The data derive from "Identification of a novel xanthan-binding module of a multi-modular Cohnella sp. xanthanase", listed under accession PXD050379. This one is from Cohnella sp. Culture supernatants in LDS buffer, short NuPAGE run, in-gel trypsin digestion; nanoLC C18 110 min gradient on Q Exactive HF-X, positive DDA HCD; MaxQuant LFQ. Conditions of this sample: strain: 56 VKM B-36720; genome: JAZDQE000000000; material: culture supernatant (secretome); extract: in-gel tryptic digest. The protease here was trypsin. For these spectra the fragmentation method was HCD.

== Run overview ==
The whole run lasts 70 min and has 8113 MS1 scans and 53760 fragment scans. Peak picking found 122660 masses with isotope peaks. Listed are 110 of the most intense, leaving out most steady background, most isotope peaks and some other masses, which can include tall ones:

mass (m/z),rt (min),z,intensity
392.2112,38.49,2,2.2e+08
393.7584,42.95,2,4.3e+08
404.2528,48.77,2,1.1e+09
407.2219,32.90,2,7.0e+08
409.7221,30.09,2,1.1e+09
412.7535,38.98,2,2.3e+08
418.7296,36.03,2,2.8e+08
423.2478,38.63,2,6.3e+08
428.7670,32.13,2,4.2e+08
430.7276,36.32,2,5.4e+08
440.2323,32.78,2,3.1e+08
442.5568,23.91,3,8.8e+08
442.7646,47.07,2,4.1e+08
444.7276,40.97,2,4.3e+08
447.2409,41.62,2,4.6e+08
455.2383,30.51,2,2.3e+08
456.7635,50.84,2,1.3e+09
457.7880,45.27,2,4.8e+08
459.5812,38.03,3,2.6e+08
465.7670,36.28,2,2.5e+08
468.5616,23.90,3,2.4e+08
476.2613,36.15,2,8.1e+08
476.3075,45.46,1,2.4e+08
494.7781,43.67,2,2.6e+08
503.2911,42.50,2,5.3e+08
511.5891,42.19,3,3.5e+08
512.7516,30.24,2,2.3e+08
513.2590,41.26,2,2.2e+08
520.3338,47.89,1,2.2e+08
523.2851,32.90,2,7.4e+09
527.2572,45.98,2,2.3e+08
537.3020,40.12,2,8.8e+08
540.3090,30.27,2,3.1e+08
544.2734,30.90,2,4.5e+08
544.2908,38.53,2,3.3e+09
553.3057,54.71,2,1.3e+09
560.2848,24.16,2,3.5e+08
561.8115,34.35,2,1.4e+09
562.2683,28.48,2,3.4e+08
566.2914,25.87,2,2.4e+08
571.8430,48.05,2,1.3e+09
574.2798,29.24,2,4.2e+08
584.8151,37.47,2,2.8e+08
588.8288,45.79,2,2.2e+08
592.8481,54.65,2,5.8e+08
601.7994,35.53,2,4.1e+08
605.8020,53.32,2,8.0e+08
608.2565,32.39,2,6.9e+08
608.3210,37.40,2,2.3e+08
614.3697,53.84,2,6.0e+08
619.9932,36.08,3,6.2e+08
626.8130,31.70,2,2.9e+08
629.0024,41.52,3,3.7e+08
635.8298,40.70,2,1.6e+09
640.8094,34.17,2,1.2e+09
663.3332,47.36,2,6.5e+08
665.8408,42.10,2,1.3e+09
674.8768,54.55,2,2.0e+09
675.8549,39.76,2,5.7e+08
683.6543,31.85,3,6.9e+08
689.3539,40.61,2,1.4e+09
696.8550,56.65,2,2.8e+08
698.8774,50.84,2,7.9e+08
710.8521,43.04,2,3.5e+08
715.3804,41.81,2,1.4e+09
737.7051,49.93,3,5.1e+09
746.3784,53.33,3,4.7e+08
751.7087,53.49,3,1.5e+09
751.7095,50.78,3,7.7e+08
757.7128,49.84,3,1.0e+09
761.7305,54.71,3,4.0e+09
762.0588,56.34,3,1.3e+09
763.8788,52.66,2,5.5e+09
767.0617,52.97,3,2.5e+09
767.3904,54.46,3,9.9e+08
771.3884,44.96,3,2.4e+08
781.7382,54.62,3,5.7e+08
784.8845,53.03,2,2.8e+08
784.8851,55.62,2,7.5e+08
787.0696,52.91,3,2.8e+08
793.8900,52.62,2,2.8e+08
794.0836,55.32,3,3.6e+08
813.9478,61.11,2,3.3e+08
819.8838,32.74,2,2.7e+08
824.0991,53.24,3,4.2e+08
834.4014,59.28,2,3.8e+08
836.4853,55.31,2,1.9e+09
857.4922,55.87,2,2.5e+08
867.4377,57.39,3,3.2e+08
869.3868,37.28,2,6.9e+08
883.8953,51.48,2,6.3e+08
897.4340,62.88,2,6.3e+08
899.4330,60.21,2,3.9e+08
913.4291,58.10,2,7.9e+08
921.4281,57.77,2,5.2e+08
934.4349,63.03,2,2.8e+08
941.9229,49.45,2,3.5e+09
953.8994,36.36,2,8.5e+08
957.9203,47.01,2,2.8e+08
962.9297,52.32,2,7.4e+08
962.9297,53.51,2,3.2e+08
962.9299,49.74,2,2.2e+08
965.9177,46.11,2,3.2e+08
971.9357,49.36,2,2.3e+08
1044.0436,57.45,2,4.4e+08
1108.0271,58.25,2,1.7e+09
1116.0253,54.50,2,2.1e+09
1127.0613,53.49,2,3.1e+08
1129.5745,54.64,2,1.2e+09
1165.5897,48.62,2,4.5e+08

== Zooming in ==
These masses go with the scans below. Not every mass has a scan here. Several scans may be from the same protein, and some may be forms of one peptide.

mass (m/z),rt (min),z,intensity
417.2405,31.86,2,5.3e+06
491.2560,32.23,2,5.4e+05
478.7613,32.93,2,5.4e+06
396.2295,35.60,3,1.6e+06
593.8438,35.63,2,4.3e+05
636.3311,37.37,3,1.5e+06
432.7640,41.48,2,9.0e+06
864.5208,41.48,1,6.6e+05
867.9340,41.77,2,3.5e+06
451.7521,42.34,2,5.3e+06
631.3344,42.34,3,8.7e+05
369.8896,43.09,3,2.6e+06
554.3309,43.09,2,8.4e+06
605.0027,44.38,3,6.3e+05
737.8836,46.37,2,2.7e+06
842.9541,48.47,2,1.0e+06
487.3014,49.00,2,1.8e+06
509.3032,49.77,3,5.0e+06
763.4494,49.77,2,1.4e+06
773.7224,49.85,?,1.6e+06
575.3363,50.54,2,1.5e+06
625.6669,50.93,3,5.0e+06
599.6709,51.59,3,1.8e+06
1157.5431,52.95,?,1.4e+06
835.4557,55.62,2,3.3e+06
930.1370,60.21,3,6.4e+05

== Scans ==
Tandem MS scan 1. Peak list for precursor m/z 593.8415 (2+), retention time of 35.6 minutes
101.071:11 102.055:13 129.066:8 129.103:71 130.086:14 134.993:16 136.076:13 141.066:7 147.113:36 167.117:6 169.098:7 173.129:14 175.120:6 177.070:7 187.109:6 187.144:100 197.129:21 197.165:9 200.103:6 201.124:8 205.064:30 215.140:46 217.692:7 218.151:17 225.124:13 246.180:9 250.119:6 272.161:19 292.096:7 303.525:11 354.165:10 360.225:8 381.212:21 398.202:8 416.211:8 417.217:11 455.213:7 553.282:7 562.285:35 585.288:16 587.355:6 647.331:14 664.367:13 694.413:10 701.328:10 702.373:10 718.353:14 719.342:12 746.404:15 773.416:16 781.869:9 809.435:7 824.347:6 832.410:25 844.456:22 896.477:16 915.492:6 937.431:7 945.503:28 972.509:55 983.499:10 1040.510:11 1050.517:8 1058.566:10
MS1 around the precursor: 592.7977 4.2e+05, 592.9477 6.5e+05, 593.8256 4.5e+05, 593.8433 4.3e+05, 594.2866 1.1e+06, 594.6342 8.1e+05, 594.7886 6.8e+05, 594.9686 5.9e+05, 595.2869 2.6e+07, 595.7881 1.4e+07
Assigned peaks:
175.120 y1
647.331 y6
701.328 y7-NH3
718.353 y7
832.410 y8
945.503 y9
1058.566 y10
Putative peptide: KLINAGMNVAR (90%)

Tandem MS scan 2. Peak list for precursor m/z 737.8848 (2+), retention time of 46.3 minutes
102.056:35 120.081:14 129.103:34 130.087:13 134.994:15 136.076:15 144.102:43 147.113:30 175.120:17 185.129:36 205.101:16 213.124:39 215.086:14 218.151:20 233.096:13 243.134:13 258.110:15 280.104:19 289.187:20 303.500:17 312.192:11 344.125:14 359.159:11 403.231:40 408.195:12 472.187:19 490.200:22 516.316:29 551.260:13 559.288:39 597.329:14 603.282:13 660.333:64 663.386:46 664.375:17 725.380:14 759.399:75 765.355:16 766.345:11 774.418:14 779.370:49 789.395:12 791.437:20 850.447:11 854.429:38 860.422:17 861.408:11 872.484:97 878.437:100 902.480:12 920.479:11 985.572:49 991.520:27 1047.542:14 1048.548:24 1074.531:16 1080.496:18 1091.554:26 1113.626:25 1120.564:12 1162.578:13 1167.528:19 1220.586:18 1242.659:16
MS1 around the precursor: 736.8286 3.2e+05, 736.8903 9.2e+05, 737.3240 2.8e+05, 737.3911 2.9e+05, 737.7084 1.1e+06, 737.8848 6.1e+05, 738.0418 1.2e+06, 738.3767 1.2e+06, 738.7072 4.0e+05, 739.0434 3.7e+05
Assigned peaks:
102.056 E immonium
175.120 y1
205.101 a2
215.086 b2-H2O
233.096 b2
258.110 EGA internal
344.125 b3-H2O
359.159 TEGA internal
472.187 b5-H2O
490.200 b5
559.288 y5
603.282 b6
660.333 y6
759.399 y7
872.484 y8
985.572 y9
1113.626 y11
1242.659 y12
Putative peptide: MTEGAILVTPATDR (99%)
Probably co-isolated: LGEHNIDVLEGNEQFINAAK/3 at m/z 737.71, with y1 147.113, y2 218.151, y3 289.187, y4 403.231, y5 516.316, b5 551.260, y6 663.386, b7 779.370, y7 791.437, b8 878.437, y8 920.479, b9 991.520, y10 1091.554, b10 1120.564, y11 1220.586

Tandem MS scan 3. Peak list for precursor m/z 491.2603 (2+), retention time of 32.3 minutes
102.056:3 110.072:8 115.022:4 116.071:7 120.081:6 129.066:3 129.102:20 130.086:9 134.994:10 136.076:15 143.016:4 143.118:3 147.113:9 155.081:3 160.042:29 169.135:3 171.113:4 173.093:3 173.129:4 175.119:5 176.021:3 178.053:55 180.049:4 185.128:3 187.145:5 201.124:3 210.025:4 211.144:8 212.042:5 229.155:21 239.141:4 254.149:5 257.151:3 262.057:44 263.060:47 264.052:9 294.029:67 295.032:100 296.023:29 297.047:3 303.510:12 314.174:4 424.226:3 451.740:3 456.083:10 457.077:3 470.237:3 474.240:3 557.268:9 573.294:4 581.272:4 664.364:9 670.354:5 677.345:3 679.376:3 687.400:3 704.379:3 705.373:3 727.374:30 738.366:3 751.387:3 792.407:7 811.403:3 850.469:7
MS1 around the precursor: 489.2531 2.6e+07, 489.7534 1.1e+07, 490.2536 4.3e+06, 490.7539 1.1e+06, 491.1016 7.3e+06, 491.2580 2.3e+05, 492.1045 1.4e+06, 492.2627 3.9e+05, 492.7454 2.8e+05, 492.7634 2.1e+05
Assigned peaks: no assignments
Putative peptide: no peptide assigned

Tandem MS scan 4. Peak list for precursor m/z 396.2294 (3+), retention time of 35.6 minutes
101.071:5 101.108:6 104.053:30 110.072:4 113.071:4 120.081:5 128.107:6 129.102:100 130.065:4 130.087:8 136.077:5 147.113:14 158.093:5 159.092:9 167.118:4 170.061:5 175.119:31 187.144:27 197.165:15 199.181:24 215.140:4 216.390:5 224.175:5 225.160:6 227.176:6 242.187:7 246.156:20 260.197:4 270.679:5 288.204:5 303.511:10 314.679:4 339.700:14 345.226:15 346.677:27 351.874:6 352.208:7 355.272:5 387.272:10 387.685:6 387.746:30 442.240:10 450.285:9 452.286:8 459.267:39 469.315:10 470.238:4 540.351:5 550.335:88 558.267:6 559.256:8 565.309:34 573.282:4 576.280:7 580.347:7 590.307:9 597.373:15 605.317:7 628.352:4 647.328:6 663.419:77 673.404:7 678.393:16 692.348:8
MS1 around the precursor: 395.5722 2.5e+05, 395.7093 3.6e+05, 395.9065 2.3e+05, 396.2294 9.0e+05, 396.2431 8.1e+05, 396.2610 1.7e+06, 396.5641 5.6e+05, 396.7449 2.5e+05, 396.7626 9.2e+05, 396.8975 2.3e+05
Assigned peaks:
101.108 a1
104.053 M immonium
158.093 y1-NH3
175.119 y1
224.175 b2-H2O
225.160 b2-NH3
242.187 b2
246.156 y2
270.679 b5^2+
345.226 y3
355.272 b3
442.240 y4-NH3
452.286 b4-NH3
459.267 y4
469.315 b4
540.351 b5
573.282 y5-NH3
580.347 b6-NH3
590.307 y5
597.373 b6
647.328 y6
Putative peptide: KLINAGMNVAR (99%)

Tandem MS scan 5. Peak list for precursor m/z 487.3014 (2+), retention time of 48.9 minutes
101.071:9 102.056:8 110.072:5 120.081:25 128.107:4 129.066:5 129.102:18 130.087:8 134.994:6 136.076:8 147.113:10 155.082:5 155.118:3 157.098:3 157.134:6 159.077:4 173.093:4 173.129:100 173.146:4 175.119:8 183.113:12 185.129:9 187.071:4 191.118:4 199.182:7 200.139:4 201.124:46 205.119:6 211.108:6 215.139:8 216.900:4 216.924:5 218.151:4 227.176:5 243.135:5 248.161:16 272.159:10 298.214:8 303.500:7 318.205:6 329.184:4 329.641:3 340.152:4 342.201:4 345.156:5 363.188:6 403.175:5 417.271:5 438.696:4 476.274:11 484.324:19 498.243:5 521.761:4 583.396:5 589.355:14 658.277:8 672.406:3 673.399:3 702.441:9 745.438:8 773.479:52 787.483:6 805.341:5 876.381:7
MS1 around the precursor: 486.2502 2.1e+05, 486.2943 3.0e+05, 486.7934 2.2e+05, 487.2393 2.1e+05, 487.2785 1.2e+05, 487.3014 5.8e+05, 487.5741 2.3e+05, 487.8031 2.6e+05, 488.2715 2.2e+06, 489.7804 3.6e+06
Assigned peaks:
129.102 y1-H2O
130.087 y1-NH3
147.113 y1
157.134 AI-CO internal
173.129 a2
183.113 b2-H2O
185.129 AI internal
199.182 IL-CO internal
201.124 b2
227.176 IL internal
248.161 y2
272.159 b3
298.214 AIL internal
342.201 LLD internal
363.188 y3
476.274 y4
589.355 y5
702.441 y6
773.479 y7
Putative peptide: TVAILLDTK (99%)

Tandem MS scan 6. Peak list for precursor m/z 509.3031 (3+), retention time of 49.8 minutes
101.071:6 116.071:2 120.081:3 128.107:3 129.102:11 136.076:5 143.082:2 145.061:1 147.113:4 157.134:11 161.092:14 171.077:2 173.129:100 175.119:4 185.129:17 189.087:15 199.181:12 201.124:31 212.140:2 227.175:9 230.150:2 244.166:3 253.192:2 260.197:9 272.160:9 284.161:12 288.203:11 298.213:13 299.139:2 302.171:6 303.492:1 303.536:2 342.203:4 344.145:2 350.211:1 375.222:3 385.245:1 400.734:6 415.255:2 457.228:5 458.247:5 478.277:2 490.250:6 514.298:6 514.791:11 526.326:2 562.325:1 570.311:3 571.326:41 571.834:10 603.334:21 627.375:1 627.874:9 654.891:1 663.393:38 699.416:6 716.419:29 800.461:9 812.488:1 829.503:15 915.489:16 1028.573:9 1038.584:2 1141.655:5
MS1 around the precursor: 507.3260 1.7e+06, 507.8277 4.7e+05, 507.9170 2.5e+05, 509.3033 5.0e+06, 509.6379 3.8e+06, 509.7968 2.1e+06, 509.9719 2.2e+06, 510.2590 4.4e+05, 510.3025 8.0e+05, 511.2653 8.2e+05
Relative to scan 5, the neutral mass is about 552.30 Da heavier. Shared peaks include that scan's b2 and b3. Moved by the same mass: scan 5's y1 to 699.416 (y6 here), y2 to 800.461 (y7 here), y3 to 915.489 (y8 here), y4 to 1028.573 (y9 here), y5 to 1141.655 (y10 here).
Assigned peaks:
157.134 AI-CO internal
173.129 a2
175.119 y1
185.129 AI internal
199.181 IL-CO internal
201.124 b2
212.140 TK-H2O internal
227.175 IL internal
230.150 TK internal
244.166 a3
272.160 b3
288.203 y2
298.213 AIL internal
342.203 LLD internal
350.211 y6^2+
385.245 b4
400.734 y7^2+
458.247 y8^2+
514.298 y4
514.791 y9^2+
562.325 y10-H2O^2+
627.874 y11^2+
663.393 y12^2+
699.416 y6
800.461 y7
915.489 y8
1028.573 y9
1141.655 y10
Putative peptide: TVAILLDTKGPEIR (99%)

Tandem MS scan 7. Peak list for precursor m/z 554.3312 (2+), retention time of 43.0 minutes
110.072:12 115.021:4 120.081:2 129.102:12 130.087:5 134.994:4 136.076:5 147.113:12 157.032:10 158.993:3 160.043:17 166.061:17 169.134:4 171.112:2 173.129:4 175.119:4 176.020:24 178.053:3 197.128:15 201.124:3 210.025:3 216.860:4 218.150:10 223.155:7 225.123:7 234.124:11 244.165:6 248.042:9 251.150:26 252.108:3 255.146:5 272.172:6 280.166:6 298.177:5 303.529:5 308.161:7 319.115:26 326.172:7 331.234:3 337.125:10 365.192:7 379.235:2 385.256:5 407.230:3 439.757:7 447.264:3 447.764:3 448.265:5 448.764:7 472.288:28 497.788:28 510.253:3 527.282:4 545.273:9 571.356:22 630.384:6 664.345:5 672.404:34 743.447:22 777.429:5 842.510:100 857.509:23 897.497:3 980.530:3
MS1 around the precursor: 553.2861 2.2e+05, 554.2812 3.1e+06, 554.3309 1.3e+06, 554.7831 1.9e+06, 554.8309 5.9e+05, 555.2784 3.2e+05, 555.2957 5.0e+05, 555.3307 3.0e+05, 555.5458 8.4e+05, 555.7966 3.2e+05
Assigned peaks:
110.072 H immonium
129.102 y1-H2O
130.087 y1-NH3
147.113 y1
201.124 y2-NH3
218.150 y2
223.155 a2
251.150 b2
331.234 y3
365.192 b3
497.788 y9^2+
630.384 y6
664.345 b6
777.429 b7
857.509 y8
Putative peptide: IHNIGELIAK (99%)

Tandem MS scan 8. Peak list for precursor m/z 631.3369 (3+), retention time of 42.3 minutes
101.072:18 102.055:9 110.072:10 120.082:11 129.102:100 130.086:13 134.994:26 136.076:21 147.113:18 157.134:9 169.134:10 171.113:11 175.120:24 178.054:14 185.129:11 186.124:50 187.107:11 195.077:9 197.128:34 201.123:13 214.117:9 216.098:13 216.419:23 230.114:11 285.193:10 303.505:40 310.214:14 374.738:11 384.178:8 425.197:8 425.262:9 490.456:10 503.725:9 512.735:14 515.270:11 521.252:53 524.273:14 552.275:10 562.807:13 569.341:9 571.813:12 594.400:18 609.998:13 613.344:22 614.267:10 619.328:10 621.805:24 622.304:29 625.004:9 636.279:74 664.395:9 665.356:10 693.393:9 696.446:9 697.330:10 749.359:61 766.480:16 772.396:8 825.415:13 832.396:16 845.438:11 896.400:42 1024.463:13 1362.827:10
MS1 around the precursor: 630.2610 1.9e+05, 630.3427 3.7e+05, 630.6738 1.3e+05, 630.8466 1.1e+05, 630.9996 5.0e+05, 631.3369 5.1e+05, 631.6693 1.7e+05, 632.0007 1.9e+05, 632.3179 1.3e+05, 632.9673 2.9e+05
Assigned peaks:
101.072 Q immonium
129.102 a2
169.134 PV-CO internal
175.120 y1
186.124 GK internal
197.128 PV internal
230.114 TQ internal
285.193 b3
310.214 PVI internal
374.738 b8-H2O^2+
425.262 b9-H2O^2+
503.725 y8-H2O^2+
512.735 y8^2+
521.252 y4
562.807 b11-H2O^2+
571.813 b11^2+
594.400 b6
636.279 y5
697.330 y12-NH3^2+
749.359 y6
766.480 b8
832.396 y7-CH4SO
896.400 y7
1024.463 y8
Putative peptide: VGKPVITATQM[Oxidation]LDSMQR picked at isotope +1 (99%)

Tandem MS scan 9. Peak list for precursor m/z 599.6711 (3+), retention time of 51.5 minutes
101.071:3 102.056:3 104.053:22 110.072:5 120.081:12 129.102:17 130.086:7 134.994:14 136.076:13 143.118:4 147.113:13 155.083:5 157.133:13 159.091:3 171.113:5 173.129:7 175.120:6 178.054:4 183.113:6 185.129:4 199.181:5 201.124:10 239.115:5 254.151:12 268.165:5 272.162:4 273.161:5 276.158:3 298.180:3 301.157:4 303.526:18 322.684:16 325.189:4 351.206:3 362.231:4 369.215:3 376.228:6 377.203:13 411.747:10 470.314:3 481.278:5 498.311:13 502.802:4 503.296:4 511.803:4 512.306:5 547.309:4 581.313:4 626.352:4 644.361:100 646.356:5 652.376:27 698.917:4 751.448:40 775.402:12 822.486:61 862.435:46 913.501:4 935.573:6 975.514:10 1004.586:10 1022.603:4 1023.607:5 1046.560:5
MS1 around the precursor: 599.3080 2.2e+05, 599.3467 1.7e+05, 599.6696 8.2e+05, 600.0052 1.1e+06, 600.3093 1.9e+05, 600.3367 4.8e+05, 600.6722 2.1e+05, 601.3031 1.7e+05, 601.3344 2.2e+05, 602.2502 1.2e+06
Assigned peaks:
102.056 E immonium
104.053 M immonium
129.102 y1-H2O
130.086 y1-NH3
143.118 VA-CO internal
147.113 y1
155.083 PG internal
157.133 AI-CO internal
171.113 VA internal
173.129 IS-CO internal
183.113 IS-H2O internal
185.129 AI internal
201.124 IS internal
254.151 VPG internal
268.165 b3-NH3
272.162 AIS internal
276.158 y2
298.180 b6^2+
322.684 y6^2+
325.189 PGVA internal
369.215 PGLT internal
376.228 b8^2+
377.203 y3
411.747 b9^2+
481.278 b5-NH3
498.311 b5
502.802 b11-H2O^2+
503.296 b11-NH3^2+
511.803 b11^2+
512.306 b11^2+ 13C
547.309 y5
626.352 y6-H2O
644.361 y6
652.376 b7
751.448 b8
775.402 y7
822.486 b9
862.435 y8
935.573 b10
975.514 y9
1004.586 b11-H2O
1022.603 b11
1023.607 b11 13C
1046.560 y10
Putative peptide: KGVNVPGVAISMPGLTEK (50%) / KGVNVPGVAISMPGITEK (50%)
I/L variants: identical fragment masses.

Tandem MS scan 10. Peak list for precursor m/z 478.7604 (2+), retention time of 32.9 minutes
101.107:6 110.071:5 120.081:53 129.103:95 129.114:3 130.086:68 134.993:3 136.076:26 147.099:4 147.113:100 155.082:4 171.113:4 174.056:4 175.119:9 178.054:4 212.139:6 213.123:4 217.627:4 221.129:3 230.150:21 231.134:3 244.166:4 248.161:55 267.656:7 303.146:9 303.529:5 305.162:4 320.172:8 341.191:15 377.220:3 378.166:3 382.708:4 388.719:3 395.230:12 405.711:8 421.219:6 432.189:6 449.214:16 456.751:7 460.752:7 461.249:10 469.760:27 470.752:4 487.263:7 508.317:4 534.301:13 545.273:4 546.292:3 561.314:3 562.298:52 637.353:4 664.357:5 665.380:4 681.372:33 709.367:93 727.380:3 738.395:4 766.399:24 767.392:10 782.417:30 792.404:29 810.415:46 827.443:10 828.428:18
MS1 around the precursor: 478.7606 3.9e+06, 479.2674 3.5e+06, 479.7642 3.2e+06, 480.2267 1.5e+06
Assigned peaks:
101.107 K immonium
120.081 F immonium
129.103 y1-H2O
129.114 R immonium
130.086 y1-NH3
136.076 Y immonium
147.113 y1
230.150 y2-H2O
231.134 y2-NH3
248.161 y2
303.146 b2-NH3
320.172 b2
377.220 y3-H2O
388.719 y6-NH3^2+
395.230 y3
405.711 b6^2+
421.219 a3
432.189 b3-NH3
449.214 b3
469.760 p-H2O^2+
508.317 y4
534.301 a4
545.273 b4-NH3
562.298 b4
637.353 y5
681.372 a5
709.367 b5
782.417 a6
792.404 b6-H2O
810.415 b6
Putative peptide: YREIFTK (90%)

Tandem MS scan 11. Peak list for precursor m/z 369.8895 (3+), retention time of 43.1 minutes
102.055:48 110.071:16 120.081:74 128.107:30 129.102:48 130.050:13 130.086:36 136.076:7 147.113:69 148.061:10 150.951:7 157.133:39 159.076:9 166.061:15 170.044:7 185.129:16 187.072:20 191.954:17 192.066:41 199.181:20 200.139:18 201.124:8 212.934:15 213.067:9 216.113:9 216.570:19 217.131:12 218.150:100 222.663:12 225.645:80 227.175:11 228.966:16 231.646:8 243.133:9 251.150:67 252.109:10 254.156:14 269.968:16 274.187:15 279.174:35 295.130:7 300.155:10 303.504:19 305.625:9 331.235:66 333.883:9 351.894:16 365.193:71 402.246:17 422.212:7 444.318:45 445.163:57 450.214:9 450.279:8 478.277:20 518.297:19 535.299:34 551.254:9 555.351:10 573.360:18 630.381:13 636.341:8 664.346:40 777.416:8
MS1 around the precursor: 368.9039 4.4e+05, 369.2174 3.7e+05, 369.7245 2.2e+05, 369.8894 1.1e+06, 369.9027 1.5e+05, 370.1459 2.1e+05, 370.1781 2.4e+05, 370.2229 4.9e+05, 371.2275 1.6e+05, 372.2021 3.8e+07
Same neutral mass as scan 7, in a different charge state and at about the same time. The peaks in common include that scan's b2, b3, b6, y1, y2, y3 and y6.
Assigned peaks:
102.055 E immonium
110.071 H immonium
129.102 y1-H2O
130.086 y1-NH3
147.113 y1
157.133 IA-CO internal
159.076 GE-CO internal
185.129 IA internal
187.072 GE internal
199.181 LI-CO internal
200.139 y2-H2O
201.124 y2-NH3
218.150 y2
222.663 y4^2+
227.175 LI internal
243.133 EL internal
251.150 b2
252.109 HN internal
300.155 IGE internal
331.235 y3
365.193 b3
422.212 HNIG internal
444.318 y4
450.279 a4
478.277 b4
535.299 b5
555.351 y5-H2O
573.360 y5
630.381 y6
664.346 b6
Putative peptide: IHNIGELIAK (99%)

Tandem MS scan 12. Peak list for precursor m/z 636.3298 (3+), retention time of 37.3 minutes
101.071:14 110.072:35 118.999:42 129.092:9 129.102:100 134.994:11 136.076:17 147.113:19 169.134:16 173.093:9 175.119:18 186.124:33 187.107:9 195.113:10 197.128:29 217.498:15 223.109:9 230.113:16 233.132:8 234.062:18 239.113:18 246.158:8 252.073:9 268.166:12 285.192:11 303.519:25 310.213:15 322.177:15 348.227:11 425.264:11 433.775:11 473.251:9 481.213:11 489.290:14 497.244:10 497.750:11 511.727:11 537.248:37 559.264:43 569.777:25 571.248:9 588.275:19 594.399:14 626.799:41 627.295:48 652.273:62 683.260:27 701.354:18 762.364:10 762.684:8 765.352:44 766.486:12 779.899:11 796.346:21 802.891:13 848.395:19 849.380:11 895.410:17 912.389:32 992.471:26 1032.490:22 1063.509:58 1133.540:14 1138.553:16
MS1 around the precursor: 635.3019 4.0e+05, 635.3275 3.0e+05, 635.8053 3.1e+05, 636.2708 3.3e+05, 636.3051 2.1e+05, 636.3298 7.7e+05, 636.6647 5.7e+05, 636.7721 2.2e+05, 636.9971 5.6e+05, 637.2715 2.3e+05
Assigned peaks:
101.071 Q immonium
129.102 a2
175.119 y1
268.166 b3-NH3
285.192 b3
310.213 PVI internal
348.227 b7^2+
425.264 b9-H2O^2+
473.251 y4-CH4SO
489.290 b10-H2O^2+
511.727 y8-H2O^2+
537.248 y4
571.248 y9^2+
588.275 y5-CH4SO
594.399 b6
652.273 y5
701.354 y6-CH4SO
765.352 y6
766.486 b8
802.891 b15^2+
848.395 y7-CH4SO
912.389 y7
Putative peptide: VGKPVITATQM[Oxidation]LDSM[Oxidation]QR (99%)

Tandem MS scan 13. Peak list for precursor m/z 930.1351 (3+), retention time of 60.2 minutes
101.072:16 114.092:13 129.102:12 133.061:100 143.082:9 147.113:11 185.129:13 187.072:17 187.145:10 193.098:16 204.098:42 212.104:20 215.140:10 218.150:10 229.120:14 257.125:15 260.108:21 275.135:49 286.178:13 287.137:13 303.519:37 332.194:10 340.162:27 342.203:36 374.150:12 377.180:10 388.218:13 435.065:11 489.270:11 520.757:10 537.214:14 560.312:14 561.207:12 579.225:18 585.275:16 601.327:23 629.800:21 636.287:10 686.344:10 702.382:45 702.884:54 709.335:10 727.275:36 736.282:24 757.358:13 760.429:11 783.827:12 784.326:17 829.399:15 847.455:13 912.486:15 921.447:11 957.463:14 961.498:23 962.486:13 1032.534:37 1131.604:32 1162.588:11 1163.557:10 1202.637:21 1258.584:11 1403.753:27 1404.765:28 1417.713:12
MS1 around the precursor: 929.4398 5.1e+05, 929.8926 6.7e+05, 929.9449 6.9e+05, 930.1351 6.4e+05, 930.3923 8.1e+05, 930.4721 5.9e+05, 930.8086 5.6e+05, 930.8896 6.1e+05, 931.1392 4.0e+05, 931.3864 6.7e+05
Assigned peaks:
101.072 a1
129.102 y1-H2O
147.113 y1
218.150 y2
332.194 y3
560.312 y5
757.358 b7
760.429 y7
847.455 y8
957.463 b9
961.498 y9
1032.534 y10
1131.604 y11
1202.637 y12
1258.584 b12
1417.713 y14
Putative peptide: QAEAQQTTVTEAISQAVANSSLDLNAK (99%)

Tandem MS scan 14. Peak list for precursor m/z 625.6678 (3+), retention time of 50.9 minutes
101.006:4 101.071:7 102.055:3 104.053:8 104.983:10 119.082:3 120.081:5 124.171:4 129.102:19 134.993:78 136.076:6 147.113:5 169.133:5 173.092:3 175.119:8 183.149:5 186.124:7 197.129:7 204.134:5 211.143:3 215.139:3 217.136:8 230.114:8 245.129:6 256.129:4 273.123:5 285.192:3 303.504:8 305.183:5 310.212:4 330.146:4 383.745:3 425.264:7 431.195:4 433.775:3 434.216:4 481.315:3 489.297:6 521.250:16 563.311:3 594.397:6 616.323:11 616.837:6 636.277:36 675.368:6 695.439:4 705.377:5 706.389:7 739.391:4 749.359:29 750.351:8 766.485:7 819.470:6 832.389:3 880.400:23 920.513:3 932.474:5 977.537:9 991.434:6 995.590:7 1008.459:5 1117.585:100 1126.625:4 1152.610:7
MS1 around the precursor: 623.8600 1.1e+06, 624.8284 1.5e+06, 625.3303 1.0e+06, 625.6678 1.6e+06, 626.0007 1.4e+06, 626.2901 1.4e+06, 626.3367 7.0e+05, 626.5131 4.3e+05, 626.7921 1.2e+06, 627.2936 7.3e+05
Relative to scan 12, the neutral mass is about 31.99 Da lighter. The peaks in common include that scan's b3, b6, b8 and y1. Shifted by that mass: scan 12's y7 to 880.400.
Assigned peaks:
101.071 Q immonium
104.053 M immonium
129.102 a2
175.119 y1
285.192 b3
310.212 PVI internal
383.745 b8^2+
425.264 b9-H2O^2+
434.216 y3
481.315 b5
489.297 b10-H2O^2+
521.250 y4
594.397 b6
636.277 y5
695.439 b7
749.359 y6
766.485 b8
880.400 y7
991.434 y8-NH3
995.590 b10
1008.459 y8
1126.625 b11
Putative peptide: VGKPVITATQMLDSMQR (99%)

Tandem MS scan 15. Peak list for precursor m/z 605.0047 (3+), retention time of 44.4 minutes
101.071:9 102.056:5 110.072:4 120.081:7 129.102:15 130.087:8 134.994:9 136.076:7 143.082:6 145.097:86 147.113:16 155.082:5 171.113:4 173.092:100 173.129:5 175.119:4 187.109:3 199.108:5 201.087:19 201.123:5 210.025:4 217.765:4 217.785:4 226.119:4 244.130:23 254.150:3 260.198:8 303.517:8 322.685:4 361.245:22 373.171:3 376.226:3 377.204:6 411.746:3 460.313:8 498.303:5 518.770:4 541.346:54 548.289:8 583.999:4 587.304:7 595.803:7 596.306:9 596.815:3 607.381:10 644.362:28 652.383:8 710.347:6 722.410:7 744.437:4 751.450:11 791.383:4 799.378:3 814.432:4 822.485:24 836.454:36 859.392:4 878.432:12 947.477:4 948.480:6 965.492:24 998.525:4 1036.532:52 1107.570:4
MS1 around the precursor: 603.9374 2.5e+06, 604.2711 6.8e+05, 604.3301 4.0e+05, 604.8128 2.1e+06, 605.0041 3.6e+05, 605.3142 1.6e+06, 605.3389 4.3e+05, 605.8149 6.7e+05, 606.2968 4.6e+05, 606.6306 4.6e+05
Assigned peaks:
102.056 E immonium
129.102 y1-H2O
130.087 y1-NH3
147.113 y1
322.685 y6^2+
376.226 b8^2+
377.204 y3
411.746 b9^2+
498.303 b5
644.362 y6
652.383 b7
751.450 b8
814.432 y16^2+
822.485 b9
878.432 y8
Putative peptide: KGVNVPGVAISM[Oxidation]PGLTEK (50%) / KGVNVPGVAISM[Oxidation]PGITEK (50%)
I/L variants: identical fragment masses.
Probably co-isolated: TAAENDFVTLK/2 at m/z 604.81, with b2 173.092, b3 244.130, y2 260.198, y3 361.245, b4 373.171, y4 460.313, y5 607.381, y6 722.410, y7 836.454, y8 965.492, y9 1036.532, y10 1107.570

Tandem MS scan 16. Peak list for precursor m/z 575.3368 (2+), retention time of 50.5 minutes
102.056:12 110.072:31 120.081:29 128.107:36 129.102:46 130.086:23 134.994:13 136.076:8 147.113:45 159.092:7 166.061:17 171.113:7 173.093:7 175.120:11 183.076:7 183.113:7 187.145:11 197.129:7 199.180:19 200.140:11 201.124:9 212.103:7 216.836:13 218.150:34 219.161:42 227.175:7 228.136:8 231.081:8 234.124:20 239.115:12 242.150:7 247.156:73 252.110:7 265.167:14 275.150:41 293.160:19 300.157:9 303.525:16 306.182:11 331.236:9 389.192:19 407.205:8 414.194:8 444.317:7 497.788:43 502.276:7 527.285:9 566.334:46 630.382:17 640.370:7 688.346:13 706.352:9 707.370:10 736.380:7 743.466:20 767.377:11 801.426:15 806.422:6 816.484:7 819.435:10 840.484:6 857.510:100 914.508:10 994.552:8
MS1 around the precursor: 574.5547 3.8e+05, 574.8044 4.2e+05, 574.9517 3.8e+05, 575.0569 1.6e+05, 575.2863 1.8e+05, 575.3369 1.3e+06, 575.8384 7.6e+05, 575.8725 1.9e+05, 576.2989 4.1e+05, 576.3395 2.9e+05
Compared with scan 7, this peptide measures about 42.01 Da heavier. Shared peaks include that scan's y1, y2, y3, y6, y8 and y9^2+. Moved by the same mass: scan 7's b2 to 293.160, b3 to 407.205, b6 to 706.352, b7 to 819.435.
Assigned peaks:
102.056 E immonium
110.072 H immonium
128.107 a1
129.102 y1-H2O
130.086 y1-NH3
147.113 y1
171.113 IG internal
199.180 LI-CO internal
200.140 y2-H2O
201.124 y2-NH3
218.150 y2
227.175 LI internal
228.136 NI internal
252.110 HN internal
265.167 a2
275.150 b2-H2O
293.160 b2
300.157 IGE internal
331.236 y3
389.192 b3-H2O
407.205 b3
444.317 y4
497.788 y9^2+
502.276 b9^2+
566.334 p-H2O^2+
630.382 y6
688.346 b6-H2O
706.352 b6
743.466 y7
801.426 b7-H2O
819.435 b7
840.484 y8-NH3
857.510 y8
914.508 b8-H2O
Putative peptide: [Acetyl]-IHNIGELIAK (85%)

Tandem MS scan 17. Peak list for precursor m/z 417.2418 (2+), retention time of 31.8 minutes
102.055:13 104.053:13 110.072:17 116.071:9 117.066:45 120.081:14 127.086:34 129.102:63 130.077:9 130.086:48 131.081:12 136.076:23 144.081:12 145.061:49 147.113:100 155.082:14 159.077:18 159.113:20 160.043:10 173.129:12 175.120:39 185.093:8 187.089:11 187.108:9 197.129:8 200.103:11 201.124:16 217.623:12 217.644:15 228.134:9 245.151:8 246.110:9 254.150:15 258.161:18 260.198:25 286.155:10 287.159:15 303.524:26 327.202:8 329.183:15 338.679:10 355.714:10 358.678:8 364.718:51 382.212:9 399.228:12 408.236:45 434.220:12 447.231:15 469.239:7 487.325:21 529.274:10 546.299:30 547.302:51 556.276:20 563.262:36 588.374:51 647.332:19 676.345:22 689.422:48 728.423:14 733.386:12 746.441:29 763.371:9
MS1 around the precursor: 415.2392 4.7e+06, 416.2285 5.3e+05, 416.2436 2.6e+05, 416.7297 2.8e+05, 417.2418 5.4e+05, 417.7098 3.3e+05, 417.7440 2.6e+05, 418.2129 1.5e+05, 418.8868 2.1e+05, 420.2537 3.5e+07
Assigned peaks:
117.066 a2
129.102 y1-H2O
130.086 y1-NH3
131.081 GT-CO internal
145.061 b2
147.113 y1
159.077 GT internal
228.134 NL internal
246.110 b3
260.198 y2
329.183 TNL internal
364.718 y7-H2O^2+
408.236 p-H2O^2+
487.325 y4
556.276 b6-H2O
588.374 y5
689.422 y6
746.441 y7
Putative peptide: SGTTNLIK (99%)

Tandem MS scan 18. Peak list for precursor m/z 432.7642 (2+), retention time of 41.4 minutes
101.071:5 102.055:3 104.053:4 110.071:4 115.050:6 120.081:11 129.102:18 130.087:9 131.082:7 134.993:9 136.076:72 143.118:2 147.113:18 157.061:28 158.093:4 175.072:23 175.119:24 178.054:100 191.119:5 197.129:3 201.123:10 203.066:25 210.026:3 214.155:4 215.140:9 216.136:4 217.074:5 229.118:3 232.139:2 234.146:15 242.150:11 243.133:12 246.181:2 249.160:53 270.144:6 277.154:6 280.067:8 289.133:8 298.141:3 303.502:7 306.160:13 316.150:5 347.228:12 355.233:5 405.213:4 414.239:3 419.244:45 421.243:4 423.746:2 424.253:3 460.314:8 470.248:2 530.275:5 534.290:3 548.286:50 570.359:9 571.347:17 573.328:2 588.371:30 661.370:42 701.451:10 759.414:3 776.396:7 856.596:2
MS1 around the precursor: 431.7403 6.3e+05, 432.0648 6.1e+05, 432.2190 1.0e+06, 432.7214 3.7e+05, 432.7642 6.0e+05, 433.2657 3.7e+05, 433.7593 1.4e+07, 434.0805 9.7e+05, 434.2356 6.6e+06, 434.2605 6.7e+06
Assigned peaks:
101.071 Q immonium
129.102 y1-H2O
130.087 y1-NH3
136.076 Y immonium
147.113 y1
216.136 y2-H2O
234.146 y2
249.160 a2
277.154 b2
347.228 y3
355.233 IQI internal
405.213 b3
424.253 p-NH3^2+
460.314 y4
570.359 y5-H2O
571.347 y5-NH3
588.371 y5
701.451 y6
Putative peptide: YIQIISK (99%)

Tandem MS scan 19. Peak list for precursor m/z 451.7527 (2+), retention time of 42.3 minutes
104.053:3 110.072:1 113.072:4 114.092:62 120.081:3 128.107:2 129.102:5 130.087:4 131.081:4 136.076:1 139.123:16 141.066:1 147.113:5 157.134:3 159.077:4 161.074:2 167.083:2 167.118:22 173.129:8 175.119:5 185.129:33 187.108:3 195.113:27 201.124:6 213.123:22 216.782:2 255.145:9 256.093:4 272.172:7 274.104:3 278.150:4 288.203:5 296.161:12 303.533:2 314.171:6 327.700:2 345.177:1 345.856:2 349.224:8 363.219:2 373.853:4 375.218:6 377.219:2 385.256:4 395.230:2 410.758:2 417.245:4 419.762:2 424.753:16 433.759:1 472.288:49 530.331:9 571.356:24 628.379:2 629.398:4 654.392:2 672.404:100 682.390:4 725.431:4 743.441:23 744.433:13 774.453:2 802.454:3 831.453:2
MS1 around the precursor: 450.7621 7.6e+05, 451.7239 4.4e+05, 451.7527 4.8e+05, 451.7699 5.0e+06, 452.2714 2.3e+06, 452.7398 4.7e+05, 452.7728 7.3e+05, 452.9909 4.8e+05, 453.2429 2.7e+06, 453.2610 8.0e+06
Assigned peaks:
131.081 a2
141.066 b2-H2O
159.077 b2
175.119 y1
256.093 b3-H2O
274.104 b3
288.203 y2
417.245 y3
530.331 y4
629.398 y5
744.433 y6
831.453 y7
Putative peptide: ASDVLEIR (90%)

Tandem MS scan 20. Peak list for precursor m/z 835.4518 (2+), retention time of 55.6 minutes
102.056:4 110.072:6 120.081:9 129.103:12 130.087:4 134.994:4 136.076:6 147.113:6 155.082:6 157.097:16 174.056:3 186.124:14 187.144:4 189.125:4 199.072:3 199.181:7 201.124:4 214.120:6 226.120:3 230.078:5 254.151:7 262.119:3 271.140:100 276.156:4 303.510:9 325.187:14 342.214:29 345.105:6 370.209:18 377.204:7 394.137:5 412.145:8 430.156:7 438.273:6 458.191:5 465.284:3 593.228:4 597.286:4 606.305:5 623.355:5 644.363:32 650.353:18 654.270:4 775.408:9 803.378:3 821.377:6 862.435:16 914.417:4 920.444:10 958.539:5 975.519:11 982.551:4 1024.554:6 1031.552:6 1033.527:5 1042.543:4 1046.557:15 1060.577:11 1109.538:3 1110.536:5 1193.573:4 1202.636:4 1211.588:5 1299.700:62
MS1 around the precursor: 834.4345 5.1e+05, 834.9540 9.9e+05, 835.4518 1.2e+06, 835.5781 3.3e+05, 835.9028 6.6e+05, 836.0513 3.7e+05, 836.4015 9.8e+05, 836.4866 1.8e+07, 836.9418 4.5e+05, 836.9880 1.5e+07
Assigned peaks:
102.056 E immonium
129.103 a2
130.087 y1-NH3
147.113 y1
155.082 PG internal
157.097 b2
186.124 VN-CO internal
201.124 IS internal
214.120 VN internal
254.151 VPG internal
271.140 b3
276.156 y2
325.187 PGVA internal
342.214 a4
370.209 b4
377.204 y3
438.273 PGVAI internal
623.355 b7
644.363 y6
650.353 y13^2+
775.408 y7
862.435 y8
975.519 y9
1046.557 y10
1202.636 y12
1299.700 y13
Putative peptide: GVNVPGVAISMPGLTEK picked at isotope +1 (50%) / GVNVPGVAISMPGITEK picked at isotope +1 (50%)
I/L variants: identical fragment masses.

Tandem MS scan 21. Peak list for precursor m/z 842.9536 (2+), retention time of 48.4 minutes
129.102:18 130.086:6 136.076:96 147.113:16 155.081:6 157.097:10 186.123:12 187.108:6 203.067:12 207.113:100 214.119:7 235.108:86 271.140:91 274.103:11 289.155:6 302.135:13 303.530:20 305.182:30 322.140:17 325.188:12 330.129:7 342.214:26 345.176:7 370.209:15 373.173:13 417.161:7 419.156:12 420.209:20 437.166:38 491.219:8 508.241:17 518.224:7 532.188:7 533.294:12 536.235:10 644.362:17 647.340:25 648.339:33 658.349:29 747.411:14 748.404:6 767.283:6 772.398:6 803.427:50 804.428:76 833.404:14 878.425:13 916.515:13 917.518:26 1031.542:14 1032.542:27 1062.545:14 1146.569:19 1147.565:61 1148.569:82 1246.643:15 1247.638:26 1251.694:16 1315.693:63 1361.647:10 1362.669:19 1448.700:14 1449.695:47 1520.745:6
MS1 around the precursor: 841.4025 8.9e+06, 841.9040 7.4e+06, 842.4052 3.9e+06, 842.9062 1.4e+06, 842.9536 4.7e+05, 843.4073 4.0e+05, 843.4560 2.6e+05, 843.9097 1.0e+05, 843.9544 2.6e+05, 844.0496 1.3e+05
Assigned peaks:
129.102 a2
130.086 y1-NH3
147.113 y1
157.097 b2
271.140 b3
342.214 a4
370.209 b4
644.362 y6
658.349 y13^2+
878.425 y8
1062.545 y10
1251.694 y13-CH4SO
1315.693 y13
Putative peptide: GVNVPGVAISM[Oxidation]PGLTEK (45%) / GVNVPGVAISM[Oxidation]PGITEK (45%)
I/L variants: identical fragment masses.

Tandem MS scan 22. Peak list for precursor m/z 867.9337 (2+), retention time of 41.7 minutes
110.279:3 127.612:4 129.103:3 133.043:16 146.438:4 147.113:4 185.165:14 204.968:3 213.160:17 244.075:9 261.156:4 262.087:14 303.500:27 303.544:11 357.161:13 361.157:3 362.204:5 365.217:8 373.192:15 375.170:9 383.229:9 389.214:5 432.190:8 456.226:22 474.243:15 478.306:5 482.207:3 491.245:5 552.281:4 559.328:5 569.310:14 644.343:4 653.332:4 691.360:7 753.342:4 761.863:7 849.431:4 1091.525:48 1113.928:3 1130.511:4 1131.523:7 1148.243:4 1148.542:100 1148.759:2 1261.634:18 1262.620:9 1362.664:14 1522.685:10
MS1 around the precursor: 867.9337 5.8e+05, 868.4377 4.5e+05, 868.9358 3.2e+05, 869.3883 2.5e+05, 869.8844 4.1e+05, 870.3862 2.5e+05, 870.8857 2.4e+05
Assigned peaks:
129.103 y1-H2O
133.043 C(cam) immonium
147.113 y1
185.165 a2
213.160 b2
244.075 C[Carbamidomethyl]T-H2O internal
262.087 C[Carbamidomethyl]T internal
357.161 C[Carbamidomethyl]TI-H2O internal
361.157 VC[Carbamidomethyl]T internal
362.204 y3
373.192 b3
375.170 C[Carbamidomethyl]TI internal
432.190 C[Carbamidomethyl]TIG internal
456.226 b4-H2O
474.243 b4
491.245 y4
569.310 b5-H2O
644.343 b6
691.360 y6
753.342 y14-NH3^2+
761.863 y14^2+
1091.525 y10
1130.511 y11-H2O
1131.523 b11
1148.542 y11
1261.634 y12
1362.664 y13
1522.685 y14
Putative peptide: IVC[Carbamidomethyl]TIGPSSESLENTK (99%)

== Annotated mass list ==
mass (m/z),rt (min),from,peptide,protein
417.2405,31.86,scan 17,SGTTNLIK,pyk
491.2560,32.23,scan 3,unknown,-
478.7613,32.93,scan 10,YREIFTK,pyk
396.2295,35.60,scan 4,KLINAGMNVAR,pyk
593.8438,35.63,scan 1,KLINAGMNVAR,pyk
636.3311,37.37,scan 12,VGKPVITATQM[Oxidation]LDSM[Oxidation]QR,pyk
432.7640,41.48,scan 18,YIQIISK,pyk
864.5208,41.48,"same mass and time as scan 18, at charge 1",YIQIISK,pyk
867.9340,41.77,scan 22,IVC[Carbamidomethyl]TIGPSSESLENTK,pyk
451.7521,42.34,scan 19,ASDVLEIR,pyk
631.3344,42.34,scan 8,VGKPVITATQM[Oxidation]LDSMQR picked at isotope +1,pyk
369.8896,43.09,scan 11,IHNIGELIAK,pyk
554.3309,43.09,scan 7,IHNIGELIAK,pyk
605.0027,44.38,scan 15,KGVNVPGVAISM[Oxidation]PGLTEK (I or L uncertain),pyk
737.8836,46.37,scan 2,MTEGAILVTPATDR,pyk
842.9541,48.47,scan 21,GVNVPGVAISM[Oxidation]PGLTEK (I or L uncertain),pyk
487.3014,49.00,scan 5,TVAILLDTK,pyk
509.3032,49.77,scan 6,TVAILLDTKGPEIR,pyk
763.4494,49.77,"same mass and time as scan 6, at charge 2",TVAILLDTKGPEIR,pyk
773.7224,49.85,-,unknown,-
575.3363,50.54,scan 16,[Acetyl]-IHNIGELIAK,pyk
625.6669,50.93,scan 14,VGKPVITATQMLDSMQR,pyk
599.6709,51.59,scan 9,KGVNVPGVAISMPGLTEK (I or L uncertain),pyk
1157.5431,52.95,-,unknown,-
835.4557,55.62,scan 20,GVNVPGVAISMPGLTEK picked at isotope +1 (I or L uncertain),pyk
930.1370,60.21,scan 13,QAEAQQTTVTEAISQAVANSSLDLNAK,pyk

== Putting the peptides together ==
- Scans 1, 2, 4, 5, 6, 7, 8, 9, 10, 11, 12, 13, 14, 15, 16, 17, 18, 19, 20, 21 and 22: 14 peptides of Pyruvate kinase (pyk, A0ABT6TFE9, Cohnella hashimotonis). These scans cover residues 6-32, 60-73, 154-171, 195-202, 212-218, 268-284, 339-372, 460-477 and 503-516 of its 584 residues.